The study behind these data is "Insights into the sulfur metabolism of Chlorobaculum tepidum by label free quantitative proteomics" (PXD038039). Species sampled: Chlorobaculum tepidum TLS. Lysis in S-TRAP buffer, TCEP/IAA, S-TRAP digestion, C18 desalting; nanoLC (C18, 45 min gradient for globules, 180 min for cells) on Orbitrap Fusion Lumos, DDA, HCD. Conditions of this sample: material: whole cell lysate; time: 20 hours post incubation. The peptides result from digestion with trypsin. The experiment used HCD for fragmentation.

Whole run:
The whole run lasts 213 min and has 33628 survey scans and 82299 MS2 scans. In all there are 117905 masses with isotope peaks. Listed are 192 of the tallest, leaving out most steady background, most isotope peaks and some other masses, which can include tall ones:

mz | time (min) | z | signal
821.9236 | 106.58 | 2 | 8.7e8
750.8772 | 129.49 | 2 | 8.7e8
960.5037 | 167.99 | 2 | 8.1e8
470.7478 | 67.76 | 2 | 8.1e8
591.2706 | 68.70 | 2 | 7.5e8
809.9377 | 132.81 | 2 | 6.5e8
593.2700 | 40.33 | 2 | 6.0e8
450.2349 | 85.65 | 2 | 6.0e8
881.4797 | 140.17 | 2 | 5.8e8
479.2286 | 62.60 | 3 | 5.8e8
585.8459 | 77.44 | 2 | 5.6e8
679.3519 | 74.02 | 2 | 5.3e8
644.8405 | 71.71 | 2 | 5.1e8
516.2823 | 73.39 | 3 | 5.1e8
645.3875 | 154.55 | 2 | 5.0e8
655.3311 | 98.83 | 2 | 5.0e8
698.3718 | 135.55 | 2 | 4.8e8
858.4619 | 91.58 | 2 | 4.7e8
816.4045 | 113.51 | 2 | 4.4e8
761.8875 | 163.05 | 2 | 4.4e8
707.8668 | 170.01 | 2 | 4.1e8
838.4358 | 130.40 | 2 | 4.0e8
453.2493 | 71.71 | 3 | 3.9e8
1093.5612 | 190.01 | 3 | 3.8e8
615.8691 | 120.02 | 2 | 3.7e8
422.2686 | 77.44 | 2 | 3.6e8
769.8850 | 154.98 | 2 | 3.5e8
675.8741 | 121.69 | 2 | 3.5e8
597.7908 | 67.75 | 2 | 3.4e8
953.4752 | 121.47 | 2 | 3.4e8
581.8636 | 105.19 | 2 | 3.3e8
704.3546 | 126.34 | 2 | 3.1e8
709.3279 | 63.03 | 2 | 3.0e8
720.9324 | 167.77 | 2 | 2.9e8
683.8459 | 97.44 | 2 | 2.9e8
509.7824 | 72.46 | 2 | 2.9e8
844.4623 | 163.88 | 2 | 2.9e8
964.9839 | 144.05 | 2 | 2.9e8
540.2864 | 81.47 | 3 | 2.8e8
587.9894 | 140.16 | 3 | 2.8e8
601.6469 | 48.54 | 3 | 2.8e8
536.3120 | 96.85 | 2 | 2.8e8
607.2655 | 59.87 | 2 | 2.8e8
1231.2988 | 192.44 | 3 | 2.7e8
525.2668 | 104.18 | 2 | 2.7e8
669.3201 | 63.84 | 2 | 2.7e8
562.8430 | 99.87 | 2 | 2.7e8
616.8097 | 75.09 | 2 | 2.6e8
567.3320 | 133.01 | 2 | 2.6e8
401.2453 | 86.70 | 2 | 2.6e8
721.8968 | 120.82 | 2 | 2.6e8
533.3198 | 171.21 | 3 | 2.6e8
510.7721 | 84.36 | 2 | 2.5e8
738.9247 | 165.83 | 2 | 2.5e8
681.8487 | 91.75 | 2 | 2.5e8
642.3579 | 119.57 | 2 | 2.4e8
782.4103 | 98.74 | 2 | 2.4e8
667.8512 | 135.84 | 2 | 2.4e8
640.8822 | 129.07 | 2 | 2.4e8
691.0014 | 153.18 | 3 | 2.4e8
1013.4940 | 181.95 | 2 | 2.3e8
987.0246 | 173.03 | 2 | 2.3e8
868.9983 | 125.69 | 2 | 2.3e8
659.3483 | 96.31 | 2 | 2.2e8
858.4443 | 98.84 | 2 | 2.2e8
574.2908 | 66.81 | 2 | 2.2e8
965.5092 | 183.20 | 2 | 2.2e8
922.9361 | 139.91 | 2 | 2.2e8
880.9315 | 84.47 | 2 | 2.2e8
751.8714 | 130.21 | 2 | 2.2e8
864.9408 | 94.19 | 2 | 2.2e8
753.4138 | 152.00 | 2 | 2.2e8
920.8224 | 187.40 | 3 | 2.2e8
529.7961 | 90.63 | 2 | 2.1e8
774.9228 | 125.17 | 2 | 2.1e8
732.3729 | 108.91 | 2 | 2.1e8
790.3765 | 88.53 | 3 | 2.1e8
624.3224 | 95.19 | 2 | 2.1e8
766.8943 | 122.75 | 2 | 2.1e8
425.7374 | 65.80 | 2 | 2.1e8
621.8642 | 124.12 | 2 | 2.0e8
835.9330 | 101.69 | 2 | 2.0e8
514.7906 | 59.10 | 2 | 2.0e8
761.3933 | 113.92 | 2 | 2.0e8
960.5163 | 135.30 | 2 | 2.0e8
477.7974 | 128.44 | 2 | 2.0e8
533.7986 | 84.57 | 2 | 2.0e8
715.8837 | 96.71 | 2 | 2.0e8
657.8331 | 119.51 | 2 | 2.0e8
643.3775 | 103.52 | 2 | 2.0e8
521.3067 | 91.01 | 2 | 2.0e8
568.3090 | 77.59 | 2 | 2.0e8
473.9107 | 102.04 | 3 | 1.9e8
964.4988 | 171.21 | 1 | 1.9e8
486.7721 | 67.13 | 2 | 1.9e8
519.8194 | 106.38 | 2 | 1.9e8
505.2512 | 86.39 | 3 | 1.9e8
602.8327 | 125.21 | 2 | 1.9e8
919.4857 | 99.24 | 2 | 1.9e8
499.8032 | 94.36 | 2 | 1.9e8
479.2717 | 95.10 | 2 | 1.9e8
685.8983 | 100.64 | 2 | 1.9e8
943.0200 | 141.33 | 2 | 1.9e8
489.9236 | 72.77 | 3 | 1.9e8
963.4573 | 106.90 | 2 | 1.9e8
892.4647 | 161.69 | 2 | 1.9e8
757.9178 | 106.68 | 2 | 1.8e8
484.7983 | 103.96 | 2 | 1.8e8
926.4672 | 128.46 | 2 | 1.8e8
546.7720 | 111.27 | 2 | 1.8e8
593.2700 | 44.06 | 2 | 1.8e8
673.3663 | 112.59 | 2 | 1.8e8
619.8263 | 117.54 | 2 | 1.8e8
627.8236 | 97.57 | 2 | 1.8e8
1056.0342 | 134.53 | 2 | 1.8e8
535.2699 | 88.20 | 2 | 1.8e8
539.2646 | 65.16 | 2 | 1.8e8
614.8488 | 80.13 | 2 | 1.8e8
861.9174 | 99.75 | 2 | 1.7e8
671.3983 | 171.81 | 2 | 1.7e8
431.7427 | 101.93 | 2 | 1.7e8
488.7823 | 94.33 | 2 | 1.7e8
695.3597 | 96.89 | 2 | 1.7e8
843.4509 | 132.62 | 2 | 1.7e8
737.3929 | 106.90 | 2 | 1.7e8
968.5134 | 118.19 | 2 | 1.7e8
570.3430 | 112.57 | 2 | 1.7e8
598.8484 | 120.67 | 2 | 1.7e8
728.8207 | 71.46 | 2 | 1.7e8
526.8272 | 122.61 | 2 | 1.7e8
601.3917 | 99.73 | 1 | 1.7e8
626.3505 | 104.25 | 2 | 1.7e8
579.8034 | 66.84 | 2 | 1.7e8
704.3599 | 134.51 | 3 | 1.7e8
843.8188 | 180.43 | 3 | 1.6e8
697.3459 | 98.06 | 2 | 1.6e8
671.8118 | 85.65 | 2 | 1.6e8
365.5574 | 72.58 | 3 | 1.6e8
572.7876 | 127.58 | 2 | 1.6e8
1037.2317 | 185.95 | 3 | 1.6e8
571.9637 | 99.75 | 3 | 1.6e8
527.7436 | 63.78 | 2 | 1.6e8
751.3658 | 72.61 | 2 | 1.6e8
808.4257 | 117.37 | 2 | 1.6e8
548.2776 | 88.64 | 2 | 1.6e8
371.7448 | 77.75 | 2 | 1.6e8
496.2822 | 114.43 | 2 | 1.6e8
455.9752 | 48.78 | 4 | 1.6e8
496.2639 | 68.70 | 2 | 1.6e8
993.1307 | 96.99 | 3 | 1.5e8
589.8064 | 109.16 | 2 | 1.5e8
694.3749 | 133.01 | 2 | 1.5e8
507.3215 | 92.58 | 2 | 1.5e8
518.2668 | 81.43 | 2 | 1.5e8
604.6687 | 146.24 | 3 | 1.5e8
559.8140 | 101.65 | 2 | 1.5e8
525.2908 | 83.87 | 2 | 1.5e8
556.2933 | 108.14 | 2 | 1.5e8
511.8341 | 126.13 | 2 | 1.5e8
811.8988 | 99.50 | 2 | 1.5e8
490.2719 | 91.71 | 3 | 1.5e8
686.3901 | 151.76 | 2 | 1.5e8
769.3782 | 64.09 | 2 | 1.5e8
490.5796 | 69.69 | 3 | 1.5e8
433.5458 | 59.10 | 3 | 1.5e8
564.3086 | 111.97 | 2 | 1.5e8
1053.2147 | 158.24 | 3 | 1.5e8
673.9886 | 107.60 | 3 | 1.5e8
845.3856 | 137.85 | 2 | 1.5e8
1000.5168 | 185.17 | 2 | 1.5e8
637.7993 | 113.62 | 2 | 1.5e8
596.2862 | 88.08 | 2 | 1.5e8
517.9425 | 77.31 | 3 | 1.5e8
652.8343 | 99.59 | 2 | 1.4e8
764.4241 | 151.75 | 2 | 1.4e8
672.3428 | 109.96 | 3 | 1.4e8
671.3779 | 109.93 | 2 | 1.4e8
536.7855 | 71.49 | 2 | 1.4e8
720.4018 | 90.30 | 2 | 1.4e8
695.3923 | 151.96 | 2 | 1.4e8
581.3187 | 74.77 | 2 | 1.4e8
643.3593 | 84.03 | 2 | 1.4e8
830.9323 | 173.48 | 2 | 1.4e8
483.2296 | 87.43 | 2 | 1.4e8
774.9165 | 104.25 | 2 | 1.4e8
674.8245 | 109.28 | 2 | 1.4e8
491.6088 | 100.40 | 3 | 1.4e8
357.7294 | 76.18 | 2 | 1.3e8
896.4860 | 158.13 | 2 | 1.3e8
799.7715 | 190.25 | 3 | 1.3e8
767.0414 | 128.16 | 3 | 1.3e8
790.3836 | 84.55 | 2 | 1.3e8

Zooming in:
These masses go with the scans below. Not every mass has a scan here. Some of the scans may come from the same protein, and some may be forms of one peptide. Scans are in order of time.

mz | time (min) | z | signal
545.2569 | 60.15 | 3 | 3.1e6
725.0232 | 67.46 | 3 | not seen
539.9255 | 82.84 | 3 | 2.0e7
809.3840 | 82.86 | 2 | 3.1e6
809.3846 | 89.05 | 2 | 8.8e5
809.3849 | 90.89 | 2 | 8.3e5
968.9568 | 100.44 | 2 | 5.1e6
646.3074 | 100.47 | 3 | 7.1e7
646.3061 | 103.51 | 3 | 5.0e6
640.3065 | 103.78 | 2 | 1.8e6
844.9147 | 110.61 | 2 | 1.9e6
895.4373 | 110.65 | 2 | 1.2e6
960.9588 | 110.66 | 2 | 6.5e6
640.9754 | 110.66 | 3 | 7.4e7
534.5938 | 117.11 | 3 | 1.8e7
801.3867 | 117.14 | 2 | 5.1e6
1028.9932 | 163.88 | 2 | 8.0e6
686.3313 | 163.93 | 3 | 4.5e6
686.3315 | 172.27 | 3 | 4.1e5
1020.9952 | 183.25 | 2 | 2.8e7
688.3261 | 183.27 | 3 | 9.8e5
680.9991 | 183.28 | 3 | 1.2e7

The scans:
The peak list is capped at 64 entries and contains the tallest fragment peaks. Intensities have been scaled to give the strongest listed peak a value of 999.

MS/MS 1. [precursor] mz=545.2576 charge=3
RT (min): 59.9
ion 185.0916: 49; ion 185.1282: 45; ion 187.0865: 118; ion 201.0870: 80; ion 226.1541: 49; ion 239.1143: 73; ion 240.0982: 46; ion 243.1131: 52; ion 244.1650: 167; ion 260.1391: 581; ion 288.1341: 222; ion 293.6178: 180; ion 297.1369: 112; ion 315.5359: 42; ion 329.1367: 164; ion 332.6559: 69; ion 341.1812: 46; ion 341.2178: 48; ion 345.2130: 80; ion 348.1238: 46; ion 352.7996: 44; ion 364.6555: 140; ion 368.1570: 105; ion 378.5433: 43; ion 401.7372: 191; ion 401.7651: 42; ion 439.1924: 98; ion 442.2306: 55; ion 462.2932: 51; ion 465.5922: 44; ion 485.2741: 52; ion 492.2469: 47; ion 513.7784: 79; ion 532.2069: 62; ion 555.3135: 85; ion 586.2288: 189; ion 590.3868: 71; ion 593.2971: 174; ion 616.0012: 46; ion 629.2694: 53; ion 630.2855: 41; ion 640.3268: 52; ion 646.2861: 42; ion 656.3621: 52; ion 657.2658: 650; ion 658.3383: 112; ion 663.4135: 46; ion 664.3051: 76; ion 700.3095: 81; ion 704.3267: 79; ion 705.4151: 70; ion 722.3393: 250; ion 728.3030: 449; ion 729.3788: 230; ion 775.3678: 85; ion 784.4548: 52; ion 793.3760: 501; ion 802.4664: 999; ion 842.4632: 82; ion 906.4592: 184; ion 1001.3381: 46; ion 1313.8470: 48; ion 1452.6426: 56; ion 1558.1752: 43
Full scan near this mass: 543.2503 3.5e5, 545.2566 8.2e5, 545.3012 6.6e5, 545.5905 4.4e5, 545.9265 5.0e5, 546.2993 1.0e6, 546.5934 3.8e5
Suggested sequence: THEAM(ox)AALAETM(ox)TPK
Assignment confidence: firm, 99%
Alternative assignments: none in contention
Annotation: [(244.1650, "y2"), (345.2130, "y3"), (492.2469, "y4"), (593.2971, "y5"), (722.3393, "y6"), (793.3760, "y7"), (906.4592, "y8"), (239.1143, "b2"), (368.1570, "b3"), (439.1924, "b4"), (586.2288, "b5"), (293.6178, "b5^2"), (657.2658, "b6"), (329.1367, "b6^2"), (728.3030, "b7"), (364.6555, "b7^2"), (226.1541, "y2-H2O"), (658.3383, "y6-CH4SO"), (704.3267, "y6-H2O"), (729.3788, "y7-CH4SO"), (775.3678, "y7-H2O"), (842.4632, "y8-CH4SO"), (664.3051, "b7-CH4SO"), (629.2694, "a6"), (700.3095, "a7"), (185.1282, "int(AL)"), (201.0870, "int(EA)"), (348.1238, "int(EAM(ox))")]

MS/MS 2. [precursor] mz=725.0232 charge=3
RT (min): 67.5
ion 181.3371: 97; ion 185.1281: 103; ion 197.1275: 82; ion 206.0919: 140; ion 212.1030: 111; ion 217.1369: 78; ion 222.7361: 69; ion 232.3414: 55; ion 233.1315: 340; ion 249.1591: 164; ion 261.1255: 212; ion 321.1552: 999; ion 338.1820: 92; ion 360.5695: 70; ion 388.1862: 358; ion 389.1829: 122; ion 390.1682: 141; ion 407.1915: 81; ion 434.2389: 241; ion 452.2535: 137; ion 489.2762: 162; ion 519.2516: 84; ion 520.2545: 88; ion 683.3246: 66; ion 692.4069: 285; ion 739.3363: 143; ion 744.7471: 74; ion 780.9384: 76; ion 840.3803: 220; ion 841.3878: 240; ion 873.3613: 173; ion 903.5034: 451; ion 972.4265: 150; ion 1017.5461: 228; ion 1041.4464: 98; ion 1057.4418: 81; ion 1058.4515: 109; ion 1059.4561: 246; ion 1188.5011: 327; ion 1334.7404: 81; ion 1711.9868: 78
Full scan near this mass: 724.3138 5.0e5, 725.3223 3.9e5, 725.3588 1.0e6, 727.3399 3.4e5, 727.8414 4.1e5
Suggested sequence: no reliable match

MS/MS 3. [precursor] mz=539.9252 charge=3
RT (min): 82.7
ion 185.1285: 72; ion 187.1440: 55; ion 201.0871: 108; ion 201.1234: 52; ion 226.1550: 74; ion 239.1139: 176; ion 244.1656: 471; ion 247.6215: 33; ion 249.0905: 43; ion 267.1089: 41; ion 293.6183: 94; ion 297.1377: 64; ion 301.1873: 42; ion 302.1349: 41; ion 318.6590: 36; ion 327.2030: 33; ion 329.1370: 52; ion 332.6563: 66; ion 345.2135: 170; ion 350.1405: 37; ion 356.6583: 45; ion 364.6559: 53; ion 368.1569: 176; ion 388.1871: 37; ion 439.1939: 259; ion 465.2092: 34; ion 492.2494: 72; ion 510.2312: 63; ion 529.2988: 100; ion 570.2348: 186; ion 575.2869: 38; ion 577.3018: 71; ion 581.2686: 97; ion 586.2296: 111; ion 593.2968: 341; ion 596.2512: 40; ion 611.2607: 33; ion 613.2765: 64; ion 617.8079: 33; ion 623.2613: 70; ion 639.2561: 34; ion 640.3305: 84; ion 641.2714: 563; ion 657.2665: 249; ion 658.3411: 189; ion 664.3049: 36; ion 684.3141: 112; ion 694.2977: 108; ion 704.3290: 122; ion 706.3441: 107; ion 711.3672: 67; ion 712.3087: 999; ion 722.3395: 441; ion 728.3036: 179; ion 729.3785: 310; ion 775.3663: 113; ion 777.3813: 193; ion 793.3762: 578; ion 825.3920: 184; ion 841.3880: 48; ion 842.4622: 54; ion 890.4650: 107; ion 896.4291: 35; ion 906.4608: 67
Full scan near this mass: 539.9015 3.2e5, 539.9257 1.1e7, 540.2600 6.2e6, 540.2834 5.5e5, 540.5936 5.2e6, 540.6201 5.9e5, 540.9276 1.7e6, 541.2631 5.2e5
Compared with scan 1, this peptide measures about 16.00 Da lighter. The peaks in common include that scan's b4, y2, y3, y4, y5, y6, y7 and y8. Moved by the same mass, divided by the ion's charge: scan 1's b5 to 570.2348, b6 to 641.2714, b7 to 712.3087, b7^2 to 356.6583.
Suggested sequence: THEAMAALAETM(ox)TPK
Assignment confidence: firm, 99%
Alternative assignments: none in contention
Annotation: [(244.1656, "y2"), (345.2135, "y3"), (492.2494, "y4"), (593.2968, "y5"), (722.3395, "y6"), (793.3762, "y7"), (906.4608, "y8"), (239.1139, "b2"), (368.1569, "b3"), (439.1939, "b4"), (570.2348, "b5"), (641.2714, "b6"), (712.3087, "b7"), (356.6583, "b7^2"), (825.3920, "b8"), (896.4291, "b9"), (226.1550, "y2-H2O"), (327.2030, "y3-H2O"), (529.2988, "y5-CH4SO"), (575.2869, "y5-H2O"), (658.3411, "y6-CH4SO"), (704.3290, "y6-H2O"), (729.3785, "y7-CH4SO"), (775.3663, "y7-H2O"), (388.1871, "y7-H2O^2"), (842.4622, "y8-CH4SO"), (623.2613, "b6-H2O"), (694.2977, "b7-H2O"), (613.2765, "a6"), (684.3141, "a7"), (185.1285, "int(AL)"), (201.0871, "int(EA)"), (249.0905, "int(TM(ox))"), (267.1089, "int(HE)"), (302.1349, "int(AET)"), (350.1405, "int(TM(ox)T)")]

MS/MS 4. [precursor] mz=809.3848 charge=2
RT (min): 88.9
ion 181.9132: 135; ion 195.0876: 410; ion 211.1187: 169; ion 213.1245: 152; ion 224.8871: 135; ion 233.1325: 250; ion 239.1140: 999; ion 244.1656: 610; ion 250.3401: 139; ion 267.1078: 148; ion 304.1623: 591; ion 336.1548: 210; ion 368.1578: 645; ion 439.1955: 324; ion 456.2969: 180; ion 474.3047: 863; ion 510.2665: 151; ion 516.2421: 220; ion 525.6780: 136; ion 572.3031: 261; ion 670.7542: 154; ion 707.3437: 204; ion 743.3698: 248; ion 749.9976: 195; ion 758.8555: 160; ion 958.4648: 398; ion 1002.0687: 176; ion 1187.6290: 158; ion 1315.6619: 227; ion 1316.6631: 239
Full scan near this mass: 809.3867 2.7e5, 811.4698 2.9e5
The same neutral mass as scan 3, at another charge, but 6 min later. A modification may sit on another residue here, which would move the fragments between the two sites. The peaks in common include that scan's b2, b3, b4 and y2.
Suggested sequence: THEAM(ox)AALAETMTPK
Assignment confidence: tentative, 55%
Alternative assignments: THEAMAALAETM(ox)TPK (speculative, 35%)
The site of the modification is ambiguous.
Annotation (first sequence): [(244.1656, "y2"), (758.8555, "y14^2"), (239.1140, "b2"), (368.1578, "b3"), (439.1955, "b4"), (1315.6619, "y13-CH4SO"), (211.1187, "a2"), (1316.6631, "y13-CH4SO isotope")]

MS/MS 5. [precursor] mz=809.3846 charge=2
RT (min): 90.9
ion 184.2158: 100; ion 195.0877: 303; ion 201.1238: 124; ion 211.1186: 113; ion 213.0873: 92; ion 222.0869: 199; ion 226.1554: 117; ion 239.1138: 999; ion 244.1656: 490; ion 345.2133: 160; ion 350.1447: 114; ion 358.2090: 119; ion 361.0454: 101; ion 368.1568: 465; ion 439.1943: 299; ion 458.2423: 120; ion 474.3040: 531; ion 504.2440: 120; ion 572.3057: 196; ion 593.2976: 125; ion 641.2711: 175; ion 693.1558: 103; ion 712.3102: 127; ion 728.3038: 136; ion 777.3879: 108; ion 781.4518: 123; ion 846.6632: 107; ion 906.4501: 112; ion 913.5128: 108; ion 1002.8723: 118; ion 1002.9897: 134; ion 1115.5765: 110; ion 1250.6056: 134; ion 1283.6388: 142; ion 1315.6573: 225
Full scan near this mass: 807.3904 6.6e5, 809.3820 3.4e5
The same neutral mass as scan 3, at another charge, but 8 min later. Recurring here: scan 3's b2, b3, b4, b6, b7, y2, y3 and y5.
Suggested sequence: THEAMAALAETM(ox)TPK
Assignment confidence: firm, 98%
Alternative assignments: none in contention
Annotation: [(244.1656, "y2"), (345.2133, "y3"), (593.2976, "y5"), (1250.6056, "y12"), (239.1138, "b2"), (368.1568, "b3"), (439.1943, "b4"), (641.2711, "b6"), (712.3102, "b7"), (226.1554, "y2-H2O"), (1115.5765, "y11-CH4SO"), (1315.6573, "y13-CH4SO"), (350.1447, "b3-H2O"), (211.1186, "a2"), (777.3879, "precursor-CH4SO^2")]

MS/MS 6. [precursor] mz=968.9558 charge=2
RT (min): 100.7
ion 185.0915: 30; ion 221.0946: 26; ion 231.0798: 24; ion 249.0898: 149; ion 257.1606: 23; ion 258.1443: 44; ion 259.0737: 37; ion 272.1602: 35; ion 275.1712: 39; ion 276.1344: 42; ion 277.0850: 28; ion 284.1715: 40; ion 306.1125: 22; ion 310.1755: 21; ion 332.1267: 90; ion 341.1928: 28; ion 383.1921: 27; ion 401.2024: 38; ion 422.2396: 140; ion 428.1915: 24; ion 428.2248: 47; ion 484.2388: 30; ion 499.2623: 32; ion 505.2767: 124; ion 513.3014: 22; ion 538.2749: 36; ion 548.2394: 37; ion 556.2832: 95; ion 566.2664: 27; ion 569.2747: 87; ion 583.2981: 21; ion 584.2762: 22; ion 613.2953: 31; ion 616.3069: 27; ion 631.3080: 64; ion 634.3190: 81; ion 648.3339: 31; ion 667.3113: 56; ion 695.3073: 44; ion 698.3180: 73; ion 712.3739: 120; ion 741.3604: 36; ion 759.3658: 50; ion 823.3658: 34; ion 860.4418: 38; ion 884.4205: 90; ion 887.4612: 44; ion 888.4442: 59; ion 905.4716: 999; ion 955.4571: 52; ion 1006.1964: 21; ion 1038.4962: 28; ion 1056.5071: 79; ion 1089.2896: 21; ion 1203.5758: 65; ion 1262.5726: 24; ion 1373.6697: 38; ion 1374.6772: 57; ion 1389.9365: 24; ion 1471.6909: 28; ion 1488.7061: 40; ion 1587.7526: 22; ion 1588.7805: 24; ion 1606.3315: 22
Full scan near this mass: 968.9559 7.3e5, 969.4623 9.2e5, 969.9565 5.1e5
Suggested sequence: M(ox)TTVDGLFTAGDGVGASGHK
Assignment confidence: firm, 99%
Alternative assignments: none in contention
Annotation: [(284.1715, "y2"), (341.1928, "y3"), (428.2248, "y4"), (499.2623, "y5"), (556.2832, "y6"), (712.3739, "y8"), (884.4205, "y10"), (955.4571, "y11"), (1056.5071, "y12"), (1203.5758, "y13"), (1373.6697, "y15"), (1488.7061, "y16"), (249.0898, "b2"), (538.2749, "y6-H2O"), (1038.4962, "y12-H2O"), (1471.6909, "y16-NH3"), (185.0915, "b2-CH4SO"), (231.0798, "b2-H2O"), (332.1267, "b3-H2O"), (221.0946, "a2"), (1374.6772, "y15 isotope")]

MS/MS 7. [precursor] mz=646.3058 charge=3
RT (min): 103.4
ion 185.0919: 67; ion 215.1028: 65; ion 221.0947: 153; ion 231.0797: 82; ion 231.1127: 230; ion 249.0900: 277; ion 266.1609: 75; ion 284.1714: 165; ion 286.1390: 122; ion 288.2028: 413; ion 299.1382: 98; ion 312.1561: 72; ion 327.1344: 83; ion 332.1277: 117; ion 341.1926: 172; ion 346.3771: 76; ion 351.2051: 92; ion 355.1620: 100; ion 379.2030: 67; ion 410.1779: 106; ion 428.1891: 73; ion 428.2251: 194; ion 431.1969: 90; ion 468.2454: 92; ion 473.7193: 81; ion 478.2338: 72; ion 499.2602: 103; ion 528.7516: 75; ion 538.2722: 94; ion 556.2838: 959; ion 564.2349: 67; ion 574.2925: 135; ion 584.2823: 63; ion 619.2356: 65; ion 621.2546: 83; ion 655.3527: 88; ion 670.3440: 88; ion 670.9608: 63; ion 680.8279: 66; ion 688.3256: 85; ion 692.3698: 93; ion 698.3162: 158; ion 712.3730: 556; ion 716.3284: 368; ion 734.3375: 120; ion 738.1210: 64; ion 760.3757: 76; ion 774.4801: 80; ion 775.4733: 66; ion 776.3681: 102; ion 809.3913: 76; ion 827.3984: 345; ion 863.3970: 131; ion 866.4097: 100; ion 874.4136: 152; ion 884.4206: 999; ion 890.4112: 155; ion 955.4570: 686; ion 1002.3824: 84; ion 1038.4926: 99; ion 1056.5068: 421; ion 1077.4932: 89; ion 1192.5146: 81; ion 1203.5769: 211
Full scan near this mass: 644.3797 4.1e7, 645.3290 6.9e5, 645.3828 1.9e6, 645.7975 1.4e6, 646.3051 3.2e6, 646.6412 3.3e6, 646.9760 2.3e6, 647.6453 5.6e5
Same neutral mass as scan 6, in a different charge state, but 3 min later. The peaks in common include scan 6's y4, y5, y6, y8, y10, y11, y12 and y13.
Suggested sequence: M(ox)TTVDGLFTAGDGVGASGHK
Assignment confidence: firm, 99%
Alternative assignments: none in contention
Annotation: [(284.1714, "y2"), (341.1926, "y3"), (428.2251, "y4"), (499.2602, "y5"), (556.2838, "y6"), (655.3527, "y7"), (712.3730, "y8"), (827.3984, "y9"), (884.4206, "y10"), (955.4570, "y11"), (478.2338, "y11^2"), (1056.5068, "y12"), (528.7516, "y12^2"), (1203.5769, "y13"), (249.0900, "b2"), (564.2349, "b5"), (621.2546, "b6"), (734.3375, "b7"), (266.1609, "y2-H2O"), (538.2722, "y6-H2O"), (809.3913, "y9-H2O"), (866.4097, "y10-H2O"), (1038.4926, "y12-H2O"), (185.0919, "b2-CH4SO"), (231.0797, "b2-H2O"), (286.1390, "b3-CH4SO"), (332.1277, "b3-H2O"), (431.1969, "b4-H2O"), (670.3440, "b7-CH4SO"), (716.3284, "b7-H2O"), (863.3970, "b8-H2O"), (221.0947, "a2"), (215.1028, "int(VD)")]

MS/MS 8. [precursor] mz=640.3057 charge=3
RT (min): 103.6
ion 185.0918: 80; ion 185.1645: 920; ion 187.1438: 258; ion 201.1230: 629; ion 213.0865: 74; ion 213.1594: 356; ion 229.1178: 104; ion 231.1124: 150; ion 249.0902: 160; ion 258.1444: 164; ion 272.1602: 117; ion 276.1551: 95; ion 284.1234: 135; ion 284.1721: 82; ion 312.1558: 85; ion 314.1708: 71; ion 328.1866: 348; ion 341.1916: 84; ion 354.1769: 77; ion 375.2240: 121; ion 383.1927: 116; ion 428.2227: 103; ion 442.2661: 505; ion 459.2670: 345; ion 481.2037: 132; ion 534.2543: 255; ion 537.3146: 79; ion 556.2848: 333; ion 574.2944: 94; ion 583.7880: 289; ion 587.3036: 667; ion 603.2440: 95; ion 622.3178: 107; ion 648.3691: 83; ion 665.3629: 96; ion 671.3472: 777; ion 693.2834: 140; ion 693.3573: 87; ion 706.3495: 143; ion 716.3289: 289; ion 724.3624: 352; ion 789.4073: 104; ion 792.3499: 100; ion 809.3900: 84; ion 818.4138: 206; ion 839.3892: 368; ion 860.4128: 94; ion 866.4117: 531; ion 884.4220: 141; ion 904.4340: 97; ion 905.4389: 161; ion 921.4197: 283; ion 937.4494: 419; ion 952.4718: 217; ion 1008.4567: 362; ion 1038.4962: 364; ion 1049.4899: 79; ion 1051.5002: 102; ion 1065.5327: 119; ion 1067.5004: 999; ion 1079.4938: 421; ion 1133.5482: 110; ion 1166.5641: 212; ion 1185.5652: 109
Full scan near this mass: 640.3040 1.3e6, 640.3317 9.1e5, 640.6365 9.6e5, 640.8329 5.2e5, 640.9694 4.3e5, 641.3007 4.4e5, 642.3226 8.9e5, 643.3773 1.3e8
Against scan 7, this peptide measures about 18.00 Da lighter. Shared peaks include that scan's b2, y2, y3, y4 and y6. Moved by the same mass: scan 7's y9 to 809.3900, y10 to 866.4117, y11 to 937.4494, y12 to 1038.4962, y13 to 1185.5652.
Suggested sequence: M(ox)TTVDGLFTAGD(-h2o)GVGASGHK
Assignment confidence: good, 85%
Alternative assignments: none of these (speculative, 15%)
Annotation: [(284.1721, "y2"), (341.1916, "y3"), (428.2227, "y4"), (556.2848, "y6"), (809.3900, "y9"), (866.4117, "y10"), (937.4494, "y11"), (1038.4962, "y12"), (1185.5652, "y13"), (249.0902, "b2"), (185.0918, "b2-CH4SO"), (603.2440, "b6-H2O"), (716.3289, "b7-H2O")]

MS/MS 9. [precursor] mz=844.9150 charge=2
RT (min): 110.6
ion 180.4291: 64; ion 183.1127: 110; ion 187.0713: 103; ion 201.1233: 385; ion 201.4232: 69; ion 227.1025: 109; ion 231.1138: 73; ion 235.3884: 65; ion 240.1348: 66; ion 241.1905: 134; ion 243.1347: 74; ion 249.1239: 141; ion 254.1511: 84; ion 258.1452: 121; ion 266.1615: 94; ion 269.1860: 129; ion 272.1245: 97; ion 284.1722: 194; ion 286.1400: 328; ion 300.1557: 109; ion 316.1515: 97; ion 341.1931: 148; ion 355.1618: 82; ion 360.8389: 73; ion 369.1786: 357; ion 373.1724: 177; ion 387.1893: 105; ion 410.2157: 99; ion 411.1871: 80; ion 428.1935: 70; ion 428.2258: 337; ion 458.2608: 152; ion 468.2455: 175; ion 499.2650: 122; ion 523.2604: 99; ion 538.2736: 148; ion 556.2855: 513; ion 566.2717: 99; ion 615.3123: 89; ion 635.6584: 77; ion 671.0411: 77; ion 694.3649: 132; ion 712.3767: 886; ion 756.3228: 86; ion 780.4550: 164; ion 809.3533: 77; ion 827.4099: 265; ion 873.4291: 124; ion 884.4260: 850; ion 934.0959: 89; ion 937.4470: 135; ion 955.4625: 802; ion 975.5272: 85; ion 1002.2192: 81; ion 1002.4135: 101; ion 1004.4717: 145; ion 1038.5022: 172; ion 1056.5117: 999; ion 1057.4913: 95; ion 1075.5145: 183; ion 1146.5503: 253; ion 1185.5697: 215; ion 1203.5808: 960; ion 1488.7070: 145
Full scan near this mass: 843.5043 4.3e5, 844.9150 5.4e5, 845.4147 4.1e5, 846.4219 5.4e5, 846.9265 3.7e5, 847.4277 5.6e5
Relative to scan 7, the neutral mass is about 248.08 Da lighter. The peaks in common include scan 7's y5, y6, y8, y9, y10, y11, y12 and y13. Moved by the same mass: scan 7's b5 to 316.1515 (b3 here), b6 to 373.1724 (b4 here).
Suggested sequence: TVDGLFTAGDGVGASGHK
Assignment confidence: firm, 99%
Alternative assignments: none in contention
Annotation: [(284.1722, "y2"), (341.1931, "y3"), (428.2258, "y4"), (499.2650, "y5"), (556.2855, "y6"), (712.3767, "y8"), (827.4099, "y9"), (884.4260, "y10"), (955.4625, "y11"), (1056.5117, "y12"), (1203.5808, "y13"), (1488.7070, "y16"), (201.1233, "b2"), (316.1515, "b3"), (373.1724, "b4"), (266.1615, "y2-H2O"), (410.2157, "y4-H2O"), (538.2736, "y6-H2O"), (694.3649, "y8-H2O"), (937.4470, "y11-H2O"), (1038.5022, "y12-H2O"), (1185.5697, "y13-H2O"), (183.1127, "b2-H2O"), (355.1618, "b4-H2O"), (468.2455, "b5-H2O"), (615.3123, "b6-H2O"), (231.1138, "int(FT-H2O)"), (249.1239, "int(FT)"), (272.1245, "int(VDG)"), (286.1400, "int(DGL)")]

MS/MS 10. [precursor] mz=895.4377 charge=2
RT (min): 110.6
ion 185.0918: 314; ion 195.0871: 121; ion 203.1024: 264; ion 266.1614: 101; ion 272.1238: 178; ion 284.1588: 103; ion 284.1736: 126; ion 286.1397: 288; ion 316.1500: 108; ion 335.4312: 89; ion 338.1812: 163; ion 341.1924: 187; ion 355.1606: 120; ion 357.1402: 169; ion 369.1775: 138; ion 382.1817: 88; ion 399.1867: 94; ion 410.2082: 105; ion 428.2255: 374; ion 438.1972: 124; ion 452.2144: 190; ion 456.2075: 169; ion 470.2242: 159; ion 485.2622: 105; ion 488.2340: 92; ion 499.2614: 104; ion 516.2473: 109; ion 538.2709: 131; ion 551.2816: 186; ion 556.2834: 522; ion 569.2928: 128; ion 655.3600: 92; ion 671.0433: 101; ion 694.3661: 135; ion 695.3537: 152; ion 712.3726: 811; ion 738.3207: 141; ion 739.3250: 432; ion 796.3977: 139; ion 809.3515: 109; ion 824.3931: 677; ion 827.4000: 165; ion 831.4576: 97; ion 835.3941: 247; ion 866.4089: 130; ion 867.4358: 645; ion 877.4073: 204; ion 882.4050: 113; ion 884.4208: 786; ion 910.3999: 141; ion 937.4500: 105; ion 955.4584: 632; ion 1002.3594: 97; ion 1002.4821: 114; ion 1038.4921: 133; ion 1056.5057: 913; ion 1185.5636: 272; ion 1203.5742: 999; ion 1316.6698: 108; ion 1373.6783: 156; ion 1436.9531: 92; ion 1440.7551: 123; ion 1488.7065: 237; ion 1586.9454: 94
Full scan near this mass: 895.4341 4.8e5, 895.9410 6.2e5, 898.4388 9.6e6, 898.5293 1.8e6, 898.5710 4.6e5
Compared with scan 9, the neutral mass is about 101.05 Da heavier. Recurring here: that scan's y6, y8, y9, y10, y11, y12, y13 and y16.
Suggested sequence: TTVDGLFTAGDGVGASGHK
Assignment confidence: firm, 99%
Alternative assignments: none in contention
Annotation: [(284.1736, "y2"), (341.1924, "y3"), (428.2255, "y4"), (499.2614, "y5"), (556.2834, "y6"), (712.3726, "y8"), (827.4000, "y9"), (884.4208, "y10"), (955.4584, "y11"), (1056.5057, "y12"), (1203.5742, "y13"), (1316.6698, "y14"), (1373.6783, "y15"), (1488.7065, "y16"), (203.1024, "b2"), (266.1614, "y2-H2O"), (538.2709, "y6-H2O"), (694.3661, "y8-H2O"), (866.4089, "y10-H2O"), (937.4500, "y11-H2O"), (1038.4921, "y12-H2O"), (1185.5636, "y13-H2O"), (185.0918, "b2-H2O"), (284.1588, "b3-H2O"), (399.1867, "b4-H2O"), (456.2075, "b5-H2O"), (569.2928, "b6-H2O"), (195.0871, "int(GH)"), (272.1238, "int(VDG)"), (286.1397, "int(DGL)"), (316.1500, "int(TVD)")]

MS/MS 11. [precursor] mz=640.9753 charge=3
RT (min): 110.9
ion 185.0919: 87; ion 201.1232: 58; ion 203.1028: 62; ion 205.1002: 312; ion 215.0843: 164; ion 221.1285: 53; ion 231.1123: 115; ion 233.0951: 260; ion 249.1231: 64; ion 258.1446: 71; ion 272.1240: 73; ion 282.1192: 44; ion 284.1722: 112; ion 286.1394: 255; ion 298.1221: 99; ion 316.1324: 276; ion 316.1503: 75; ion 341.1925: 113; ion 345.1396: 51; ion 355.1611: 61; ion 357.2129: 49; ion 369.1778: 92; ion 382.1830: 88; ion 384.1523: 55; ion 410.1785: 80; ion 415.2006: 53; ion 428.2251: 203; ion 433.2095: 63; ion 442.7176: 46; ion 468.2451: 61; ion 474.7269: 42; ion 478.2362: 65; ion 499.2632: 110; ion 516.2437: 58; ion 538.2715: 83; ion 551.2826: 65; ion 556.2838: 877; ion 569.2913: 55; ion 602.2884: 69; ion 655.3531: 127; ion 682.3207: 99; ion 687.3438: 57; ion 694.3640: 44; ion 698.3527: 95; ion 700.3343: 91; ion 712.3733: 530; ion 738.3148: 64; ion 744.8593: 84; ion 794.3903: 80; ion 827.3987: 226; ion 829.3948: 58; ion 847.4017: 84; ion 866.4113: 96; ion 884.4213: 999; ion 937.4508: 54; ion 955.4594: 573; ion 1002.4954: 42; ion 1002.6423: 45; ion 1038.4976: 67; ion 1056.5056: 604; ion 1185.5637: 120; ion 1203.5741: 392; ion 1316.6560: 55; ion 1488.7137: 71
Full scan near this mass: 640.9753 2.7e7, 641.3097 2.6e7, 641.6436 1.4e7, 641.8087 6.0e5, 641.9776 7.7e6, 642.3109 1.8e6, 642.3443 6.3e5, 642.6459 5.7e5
Against scan 7, the neutral mass is about 15.99 Da lighter. Shared peaks include scan 7's y7, y8, y9, y10, y11, y11^2, y12 and y13. Shifted by that mass: that scan's b2 to 233.0951.
Suggested sequence: MTTVDGLFTAGDGVGASGHK
Assignment confidence: firm, 99%
Alternative assignments: none in contention
Annotation: [(284.1722, "y2"), (341.1925, "y3"), (428.2251, "y4"), (499.2632, "y5"), (556.2838, "y6"), (655.3531, "y7"), (712.3733, "y8"), (827.3987, "y9"), (884.4213, "y10"), (442.7176, "y10^2"), (955.4594, "y11"), (478.2362, "y11^2"), (1056.5056, "y12"), (1203.5741, "y13"), (602.2884, "y13^2"), (1316.6560, "y14"), (687.3438, "y15^2"), (1488.7137, "y16"), (744.8593, "y16^2"), (794.3903, "y17^2"), (233.0951, "b2"), (433.2095, "b4"), (538.2715, "y6-H2O"), (694.3640, "y8-H2O"), (866.4113, "y10-H2O"), (937.4508, "y11-H2O"), (1038.4976, "y12-H2O"), (1185.5637, "y13-H2O"), (215.0843, "b2-H2O"), (316.1324, "b3-H2O"), (415.2006, "b4-H2O"), (700.3343, "b7-H2O"), (847.4017, "b8-H2O"), (205.1002, "a2"), (185.0919, "int(TT-H2O)"), (201.1232, "int(TV)"), (203.1028, "int(TT)"), (221.1285, "int(FT-CO)"), (231.1123, "int(FT-H2O)"), (249.1231, "int(FT)"), (272.1240, "int(VDG)"), (282.1192, "int(SGH)"), (286.1394, "int(DGL)"), (316.1503, "int(TVD)"), (345.1396, "int(TAGD)")]

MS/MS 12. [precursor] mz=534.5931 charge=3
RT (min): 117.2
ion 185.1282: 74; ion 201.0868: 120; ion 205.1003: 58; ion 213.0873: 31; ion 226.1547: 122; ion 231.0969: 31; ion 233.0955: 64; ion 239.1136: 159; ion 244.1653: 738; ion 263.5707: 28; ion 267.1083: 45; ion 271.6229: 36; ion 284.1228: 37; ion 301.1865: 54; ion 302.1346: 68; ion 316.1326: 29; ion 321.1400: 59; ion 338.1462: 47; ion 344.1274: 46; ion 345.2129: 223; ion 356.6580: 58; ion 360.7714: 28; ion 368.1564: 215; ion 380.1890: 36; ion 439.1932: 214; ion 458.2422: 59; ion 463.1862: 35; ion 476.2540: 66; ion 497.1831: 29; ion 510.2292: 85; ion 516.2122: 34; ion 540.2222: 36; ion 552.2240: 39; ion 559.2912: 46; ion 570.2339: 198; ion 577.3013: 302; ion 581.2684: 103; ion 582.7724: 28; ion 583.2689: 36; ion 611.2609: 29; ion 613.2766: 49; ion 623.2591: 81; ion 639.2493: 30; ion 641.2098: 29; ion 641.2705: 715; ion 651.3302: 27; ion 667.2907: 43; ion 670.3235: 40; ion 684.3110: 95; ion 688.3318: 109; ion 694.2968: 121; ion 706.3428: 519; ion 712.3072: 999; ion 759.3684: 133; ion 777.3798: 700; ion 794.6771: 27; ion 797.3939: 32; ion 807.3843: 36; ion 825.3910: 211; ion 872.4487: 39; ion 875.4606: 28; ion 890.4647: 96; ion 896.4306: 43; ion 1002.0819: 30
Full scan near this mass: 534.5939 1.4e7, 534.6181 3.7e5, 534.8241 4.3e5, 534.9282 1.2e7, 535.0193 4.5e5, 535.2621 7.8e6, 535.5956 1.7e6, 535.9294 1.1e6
Against scan 3, this peptide measures about 16.00 Da lighter. Recurring here: that scan's b5, b6, b7, b7^2, b8, b9, y2 and y3. Moved by the same mass: that scan's y4 to 476.2540, y5 to 577.3013, y6 to 706.3428, y7 to 777.3798, y8 to 890.4647.
Suggested sequence: THEAMAALAETMTPK
Assignment confidence: firm, 99%
Alternative assignments: none in contention
Annotation: [(244.1653, "y2"), (345.2129, "y3"), (476.2540, "y4"), (577.3013, "y5"), (706.3428, "y6"), (777.3798, "y7"), (890.4647, "y8"), (239.1136, "b2"), (368.1564, "b3"), (439.1932, "b4"), (570.2339, "b5"), (641.2705, "b6"), (321.1400, "b6^2"), (712.3072, "b7"), (356.6580, "b7^2"), (825.3910, "b8"), (896.4306, "b9"), (226.1547, "y2-H2O"), (458.2422, "y4-H2O"), (559.2912, "y5-H2O"), (688.3318, "y6-H2O"), (759.3684, "y7-H2O"), (380.1890, "y7-H2O^2"), (872.4487, "y8-H2O"), (552.2240, "b5-H2O"), (623.2591, "b6-H2O"), (694.2968, "b7-H2O"), (807.3843, "b8-H2O"), (613.2766, "a6"), (684.3110, "a7"), (797.3939, "a8"), (185.1282, "int(AL)"), (201.0868, "int(EA)"), (205.1003, "int(TM-CO)"), (213.0873, "int(ET-H2O)"), (231.0969, "int(ET)"), (233.0955, "int(TM)"), (267.1083, "int(HE)"), (284.1228, "int(AET-H2O)"), (302.1346, "int(AET)"), (338.1462, "int(HEA)"), (463.1862, "int(ETMT)")]

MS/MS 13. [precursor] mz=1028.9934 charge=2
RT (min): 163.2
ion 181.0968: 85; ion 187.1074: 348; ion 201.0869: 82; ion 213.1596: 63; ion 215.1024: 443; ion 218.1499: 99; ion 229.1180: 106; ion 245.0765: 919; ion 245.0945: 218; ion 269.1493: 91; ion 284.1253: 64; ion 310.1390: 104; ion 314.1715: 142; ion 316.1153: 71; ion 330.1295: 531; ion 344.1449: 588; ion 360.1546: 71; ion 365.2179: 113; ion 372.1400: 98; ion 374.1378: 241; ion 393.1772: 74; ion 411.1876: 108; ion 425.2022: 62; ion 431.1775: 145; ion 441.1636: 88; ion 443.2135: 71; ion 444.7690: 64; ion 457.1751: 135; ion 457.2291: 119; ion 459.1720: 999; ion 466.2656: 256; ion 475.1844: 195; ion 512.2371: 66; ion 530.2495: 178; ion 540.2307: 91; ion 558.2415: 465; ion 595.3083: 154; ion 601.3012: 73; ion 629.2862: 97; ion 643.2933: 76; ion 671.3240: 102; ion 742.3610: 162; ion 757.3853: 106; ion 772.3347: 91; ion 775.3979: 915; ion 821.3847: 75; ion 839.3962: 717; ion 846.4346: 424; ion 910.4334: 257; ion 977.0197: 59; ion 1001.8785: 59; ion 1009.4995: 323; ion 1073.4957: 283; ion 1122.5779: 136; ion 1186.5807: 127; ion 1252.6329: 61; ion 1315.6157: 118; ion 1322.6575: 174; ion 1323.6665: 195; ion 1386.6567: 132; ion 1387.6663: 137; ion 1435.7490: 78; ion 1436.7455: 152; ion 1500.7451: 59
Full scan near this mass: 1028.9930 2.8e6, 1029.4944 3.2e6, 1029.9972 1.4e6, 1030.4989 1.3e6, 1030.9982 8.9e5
Suggested sequence: DVDEVIAEIYAPM(ox)ETFAK
Assignment confidence: firm, 99%
Alternative assignments: none in contention
Annotation: [(218.1499, "y2"), (365.2179, "y3"), (466.2656, "y4"), (595.3083, "y5"), (839.3962, "y7"), (910.4334, "y8"), (1073.4957, "y9"), (1186.5807, "y10"), (1386.6567, "y12"), (215.1024, "b2"), (330.1295, "b3"), (459.1720, "b4"), (558.2415, "b5"), (671.3240, "b6"), (742.3610, "b7"), (775.3979, "y7-CH4SO"), (821.3847, "y7-H2O"), (846.4346, "y8-CH4SO"), (1009.4995, "y9-CH4SO"), (1122.5779, "y10-CH4SO"), (1322.6575, "y12-CH4SO"), (1435.7490, "y13-CH4SO"), (441.1636, "b4-H2O"), (540.2307, "b5-H2O"), (187.1074, "a2"), (431.1775, "a4"), (201.0869, "int(AE)"), (213.1596, "int(VI)"), (229.1180, "int(EV)"), (245.0765, "int(DE)"), (245.0945, "int(PM(ox))"), (314.1715, "int(IAE)"), (344.1449, "int(VDE)"), (374.1378, "int(PM(ox)E)"), (443.2135, "int(VDEV)"), (457.2291, "int(DEVI)"), (475.1844, "int(PM(ox)ET)"), (1323.6665, "y12-CH4SO isotope"), (1387.6663, "y12 isotope")]

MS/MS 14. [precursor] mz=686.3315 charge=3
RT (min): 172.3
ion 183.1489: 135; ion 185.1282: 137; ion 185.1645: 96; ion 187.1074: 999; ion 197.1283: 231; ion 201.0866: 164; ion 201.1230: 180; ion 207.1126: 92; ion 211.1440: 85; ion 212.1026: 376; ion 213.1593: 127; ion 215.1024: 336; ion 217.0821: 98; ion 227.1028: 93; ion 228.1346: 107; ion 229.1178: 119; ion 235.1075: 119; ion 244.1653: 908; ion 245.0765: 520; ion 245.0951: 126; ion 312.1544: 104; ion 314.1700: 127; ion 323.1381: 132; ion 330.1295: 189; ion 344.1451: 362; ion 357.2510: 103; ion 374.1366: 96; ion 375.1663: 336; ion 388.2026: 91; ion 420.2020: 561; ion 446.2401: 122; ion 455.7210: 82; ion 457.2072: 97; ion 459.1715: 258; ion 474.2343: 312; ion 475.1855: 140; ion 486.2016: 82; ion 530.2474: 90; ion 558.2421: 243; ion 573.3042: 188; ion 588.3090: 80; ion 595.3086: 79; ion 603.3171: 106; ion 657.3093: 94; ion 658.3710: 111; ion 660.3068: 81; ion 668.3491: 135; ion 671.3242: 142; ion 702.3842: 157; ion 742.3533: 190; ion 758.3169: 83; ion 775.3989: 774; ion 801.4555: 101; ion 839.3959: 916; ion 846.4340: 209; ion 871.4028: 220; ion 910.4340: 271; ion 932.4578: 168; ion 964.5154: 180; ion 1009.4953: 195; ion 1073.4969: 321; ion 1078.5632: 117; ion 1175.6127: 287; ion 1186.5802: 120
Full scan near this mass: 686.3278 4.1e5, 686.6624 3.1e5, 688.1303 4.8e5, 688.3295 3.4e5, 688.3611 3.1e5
The same neutral mass as scan 13, in a different charge state, but 9 min later. The peaks in common include that scan's b4, b5, b6, y5, y7, y8, y9 and y10.
Suggested sequence: DVDEVIAEIYAPM(ox)ETFAK
Assignment confidence: firm, 99%
Alternative assignments: none in contention
Annotation: [(595.3086, "y5"), (839.3959, "y7"), (420.2020, "y7^2"), (910.4340, "y8"), (455.7210, "y8^2"), (1073.4969, "y9"), (1186.5802, "y10"), (215.1024, "b2"), (330.1295, "b3"), (459.1715, "b4"), (558.2421, "b5"), (671.3242, "b6"), (871.4028, "b8"), (201.1230, "y2-NH3"), (775.3989, "y7-CH4SO"), (388.2026, "y7-CH4SO^2"), (846.4340, "y8-CH4SO"), (1009.4953, "y9-CH4SO"), (187.1074, "a2"), (530.2474, "a5"), (314.1700, "int(IAE)"), (344.1451, "int(VDE)"), (374.1366, "int(PM(ox)E)"), (475.1855, "int(PM(ox)ET)")]

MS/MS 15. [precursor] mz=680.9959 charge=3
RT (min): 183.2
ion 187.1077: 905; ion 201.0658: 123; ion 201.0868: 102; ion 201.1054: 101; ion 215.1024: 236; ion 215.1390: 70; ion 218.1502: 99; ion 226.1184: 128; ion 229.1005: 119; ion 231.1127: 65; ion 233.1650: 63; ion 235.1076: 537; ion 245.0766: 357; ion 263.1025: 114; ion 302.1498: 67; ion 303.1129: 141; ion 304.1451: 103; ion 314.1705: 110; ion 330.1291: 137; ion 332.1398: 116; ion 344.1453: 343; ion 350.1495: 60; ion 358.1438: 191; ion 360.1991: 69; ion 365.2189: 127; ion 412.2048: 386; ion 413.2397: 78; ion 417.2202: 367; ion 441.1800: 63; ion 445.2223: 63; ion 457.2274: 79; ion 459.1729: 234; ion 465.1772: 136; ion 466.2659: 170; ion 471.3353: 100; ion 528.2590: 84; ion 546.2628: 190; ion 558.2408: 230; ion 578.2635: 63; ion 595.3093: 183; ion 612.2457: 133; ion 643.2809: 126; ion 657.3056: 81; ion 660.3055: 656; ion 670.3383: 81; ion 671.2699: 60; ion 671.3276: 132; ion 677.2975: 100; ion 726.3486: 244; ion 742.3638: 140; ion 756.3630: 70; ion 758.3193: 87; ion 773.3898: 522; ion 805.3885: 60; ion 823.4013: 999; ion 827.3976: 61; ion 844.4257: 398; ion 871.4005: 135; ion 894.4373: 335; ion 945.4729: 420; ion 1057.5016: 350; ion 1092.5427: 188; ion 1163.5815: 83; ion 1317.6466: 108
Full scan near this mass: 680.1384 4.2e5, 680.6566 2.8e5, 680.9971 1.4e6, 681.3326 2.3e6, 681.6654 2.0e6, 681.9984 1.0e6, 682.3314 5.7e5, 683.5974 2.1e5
Against scan 13, the neutral mass is about 16.01 Da lighter. Recurring here: scan 13's b4, b5, b6, b7, y2, y3, y4 and y5. Moved by the same mass: scan 13's y7 to 823.4013, y8 to 894.4373, y9 to 1057.5016.
Suggested sequence: DVDEVIAEIYAPMETFAK
Assignment confidence: good, 90%
Alternative assignments: none in contention
Annotation: [(218.1502, "y2"), (365.2189, "y3"), (466.2659, "y4"), (595.3093, "y5"), (726.3486, "y6"), (823.4013, "y7"), (412.2048, "y7^2"), (894.4373, "y8"), (1057.5016, "y9"), (215.1024, "b2"), (330.1291, "b3"), (459.1729, "b4"), (558.2408, "b5"), (671.3276, "b6"), (742.3638, "b7"), (871.4005, "b8"), (805.3885, "y7-H2O"), (187.1077, "a2"), (201.0868, "int(AE)"), (201.1054, "int(PM-CO)"), (229.1005, "int(PM)"), (235.1076, "int(YA)"), (245.0766, "int(DE)"), (314.1705, "int(IAE)"), (344.1453, "int(VDE)"), (358.1438, "int(PME)"), (413.2397, "int(EVIA)"), (457.2274, "int(DEVI)"), (677.2975, "int(PMETFA)")]

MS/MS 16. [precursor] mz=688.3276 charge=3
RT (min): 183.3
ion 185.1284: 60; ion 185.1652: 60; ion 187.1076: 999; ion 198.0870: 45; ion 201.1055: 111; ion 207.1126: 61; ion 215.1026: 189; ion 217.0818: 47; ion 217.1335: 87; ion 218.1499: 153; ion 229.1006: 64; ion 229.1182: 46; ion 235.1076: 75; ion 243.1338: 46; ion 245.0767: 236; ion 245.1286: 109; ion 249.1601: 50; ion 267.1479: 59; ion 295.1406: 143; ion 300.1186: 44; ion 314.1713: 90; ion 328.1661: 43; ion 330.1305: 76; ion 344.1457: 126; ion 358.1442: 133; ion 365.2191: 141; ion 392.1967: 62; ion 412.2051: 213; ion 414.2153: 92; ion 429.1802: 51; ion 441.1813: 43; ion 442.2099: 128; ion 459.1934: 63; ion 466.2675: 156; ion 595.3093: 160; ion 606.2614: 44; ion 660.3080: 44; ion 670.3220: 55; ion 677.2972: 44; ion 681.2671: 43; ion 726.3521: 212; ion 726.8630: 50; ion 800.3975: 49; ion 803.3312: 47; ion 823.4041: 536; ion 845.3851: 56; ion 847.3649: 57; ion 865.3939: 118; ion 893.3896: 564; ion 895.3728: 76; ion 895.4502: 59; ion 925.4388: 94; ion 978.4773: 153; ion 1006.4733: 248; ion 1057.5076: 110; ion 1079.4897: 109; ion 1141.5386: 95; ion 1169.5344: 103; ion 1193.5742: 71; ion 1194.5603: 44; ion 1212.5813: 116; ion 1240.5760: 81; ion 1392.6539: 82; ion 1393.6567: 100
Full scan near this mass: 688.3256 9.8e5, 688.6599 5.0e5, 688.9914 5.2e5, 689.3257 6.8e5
Relative to scan 15, this peptide measures about 22.00 Da heavier. The peaks in common include that scan's y2, y3, y4, y5, y6, y7, y7^2 and y9. Moved by the same mass: scan 15's b8 to 893.3896.
Suggested sequence: DVDEVIAEIYAPMETFAK, carrying a sodium ion in place of a proton (+21.982 Da) at an undetermined site
Assignment confidence: good, 90%
Alternative assignments: none in contention
Annotation: [(218.1499, "y2"), (365.2191, "y3"), (466.2675, "y4"), (595.3093, "y5"), (726.3521, "y6"), (823.4041, "y7"), (412.2051, "y7^2"), (1057.5076, "y9"), (1392.6539, "y12"), (215.1026, "b2"), (330.1305, "b3"), (893.3896, "b8"), (1006.4733, "b9"), (1169.5344, "b10"), (1240.5760, "b11"), (187.1076, "a2"), (865.3939, "a8"), (978.4773, "a9"), (1141.5386, "a10"), (1212.5813, "a11"), (185.1284, "int(IA)"), (201.1055, "int(PM-CO)"), (207.1126, "int(YA-CO)"), (217.0818, "int(DE-CO)"), (229.1006, "int(PM)"), (229.1182, "int(EV)"), (235.1076, "int(YA)"), (245.0767, "int(DE)"), (344.1457, "int(VDE)"), (358.1442, "int(PME)"), (429.1802, "int(APME)"), (459.1934, "int(PMET)"), (606.2614, "int(PMETF)"), (677.2972, "int(PMETFA)"), (1393.6567, "y12 isotope")]

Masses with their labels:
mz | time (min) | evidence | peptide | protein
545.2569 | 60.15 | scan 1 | THEAM(ox)AALAETM(ox)TPK | apsA
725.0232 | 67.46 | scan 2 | no label | -
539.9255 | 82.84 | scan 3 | THEAMAALAETM(ox)TPK | apsA
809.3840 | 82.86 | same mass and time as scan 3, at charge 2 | THEAMAALAETM(ox)TPK | apsA
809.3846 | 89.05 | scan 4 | THEAM(ox)AALAETMTPK (site uncertain) | apsA
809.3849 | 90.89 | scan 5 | THEAMAALAETM(ox)TPK | apsA
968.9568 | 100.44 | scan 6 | M(ox)TTVDGLFTAGDGVGASGHK | apsA
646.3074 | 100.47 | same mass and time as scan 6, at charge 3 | M(ox)TTVDGLFTAGDGVGASGHK | apsA
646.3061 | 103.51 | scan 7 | M(ox)TTVDGLFTAGDGVGASGHK | apsA
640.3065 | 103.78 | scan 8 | M(ox)TTVDGLFTAGD(-h2o)GVGASGHK | apsA
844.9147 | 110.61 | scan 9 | TVDGLFTAGDGVGASGHK | apsA
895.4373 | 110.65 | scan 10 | TTVDGLFTAGDGVGASGHK | apsA
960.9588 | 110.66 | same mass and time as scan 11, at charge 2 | MTTVDGLFTAGDGVGASGHK | apsA
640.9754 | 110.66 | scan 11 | MTTVDGLFTAGDGVGASGHK | apsA
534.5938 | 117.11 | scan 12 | THEAMAALAETMTPK | apsA
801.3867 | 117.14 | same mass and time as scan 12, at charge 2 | THEAMAALAETMTPK | apsA
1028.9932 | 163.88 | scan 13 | DVDEVIAEIYAPM(ox)ETFAK | apsA
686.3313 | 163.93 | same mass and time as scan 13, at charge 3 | DVDEVIAEIYAPM(ox)ETFAK | apsA
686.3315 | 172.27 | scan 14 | DVDEVIAEIYAPM(ox)ETFAK | apsA
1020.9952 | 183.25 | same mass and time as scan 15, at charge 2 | DVDEVIAEIYAPMETFAK | apsA
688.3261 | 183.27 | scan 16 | DVDEVIAEIYAPMETFAK with a sodium ion in place of a proton (+21.982 Da); the site is not settled | apsA
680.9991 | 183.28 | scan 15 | DVDEVIAEIYAPMETFAK | apsA

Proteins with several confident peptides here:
- Scans 1, 3, 4, 5, 6, 7, 8, 9, 10, 11, 12, 13, 14, 15 and 16: 5 peptides of Adenylylsulfate reductase, alpha subunit (apsA, Q8KE27). These scans cover residues 354-368, 445-464 and 497-514 of its 658 residues.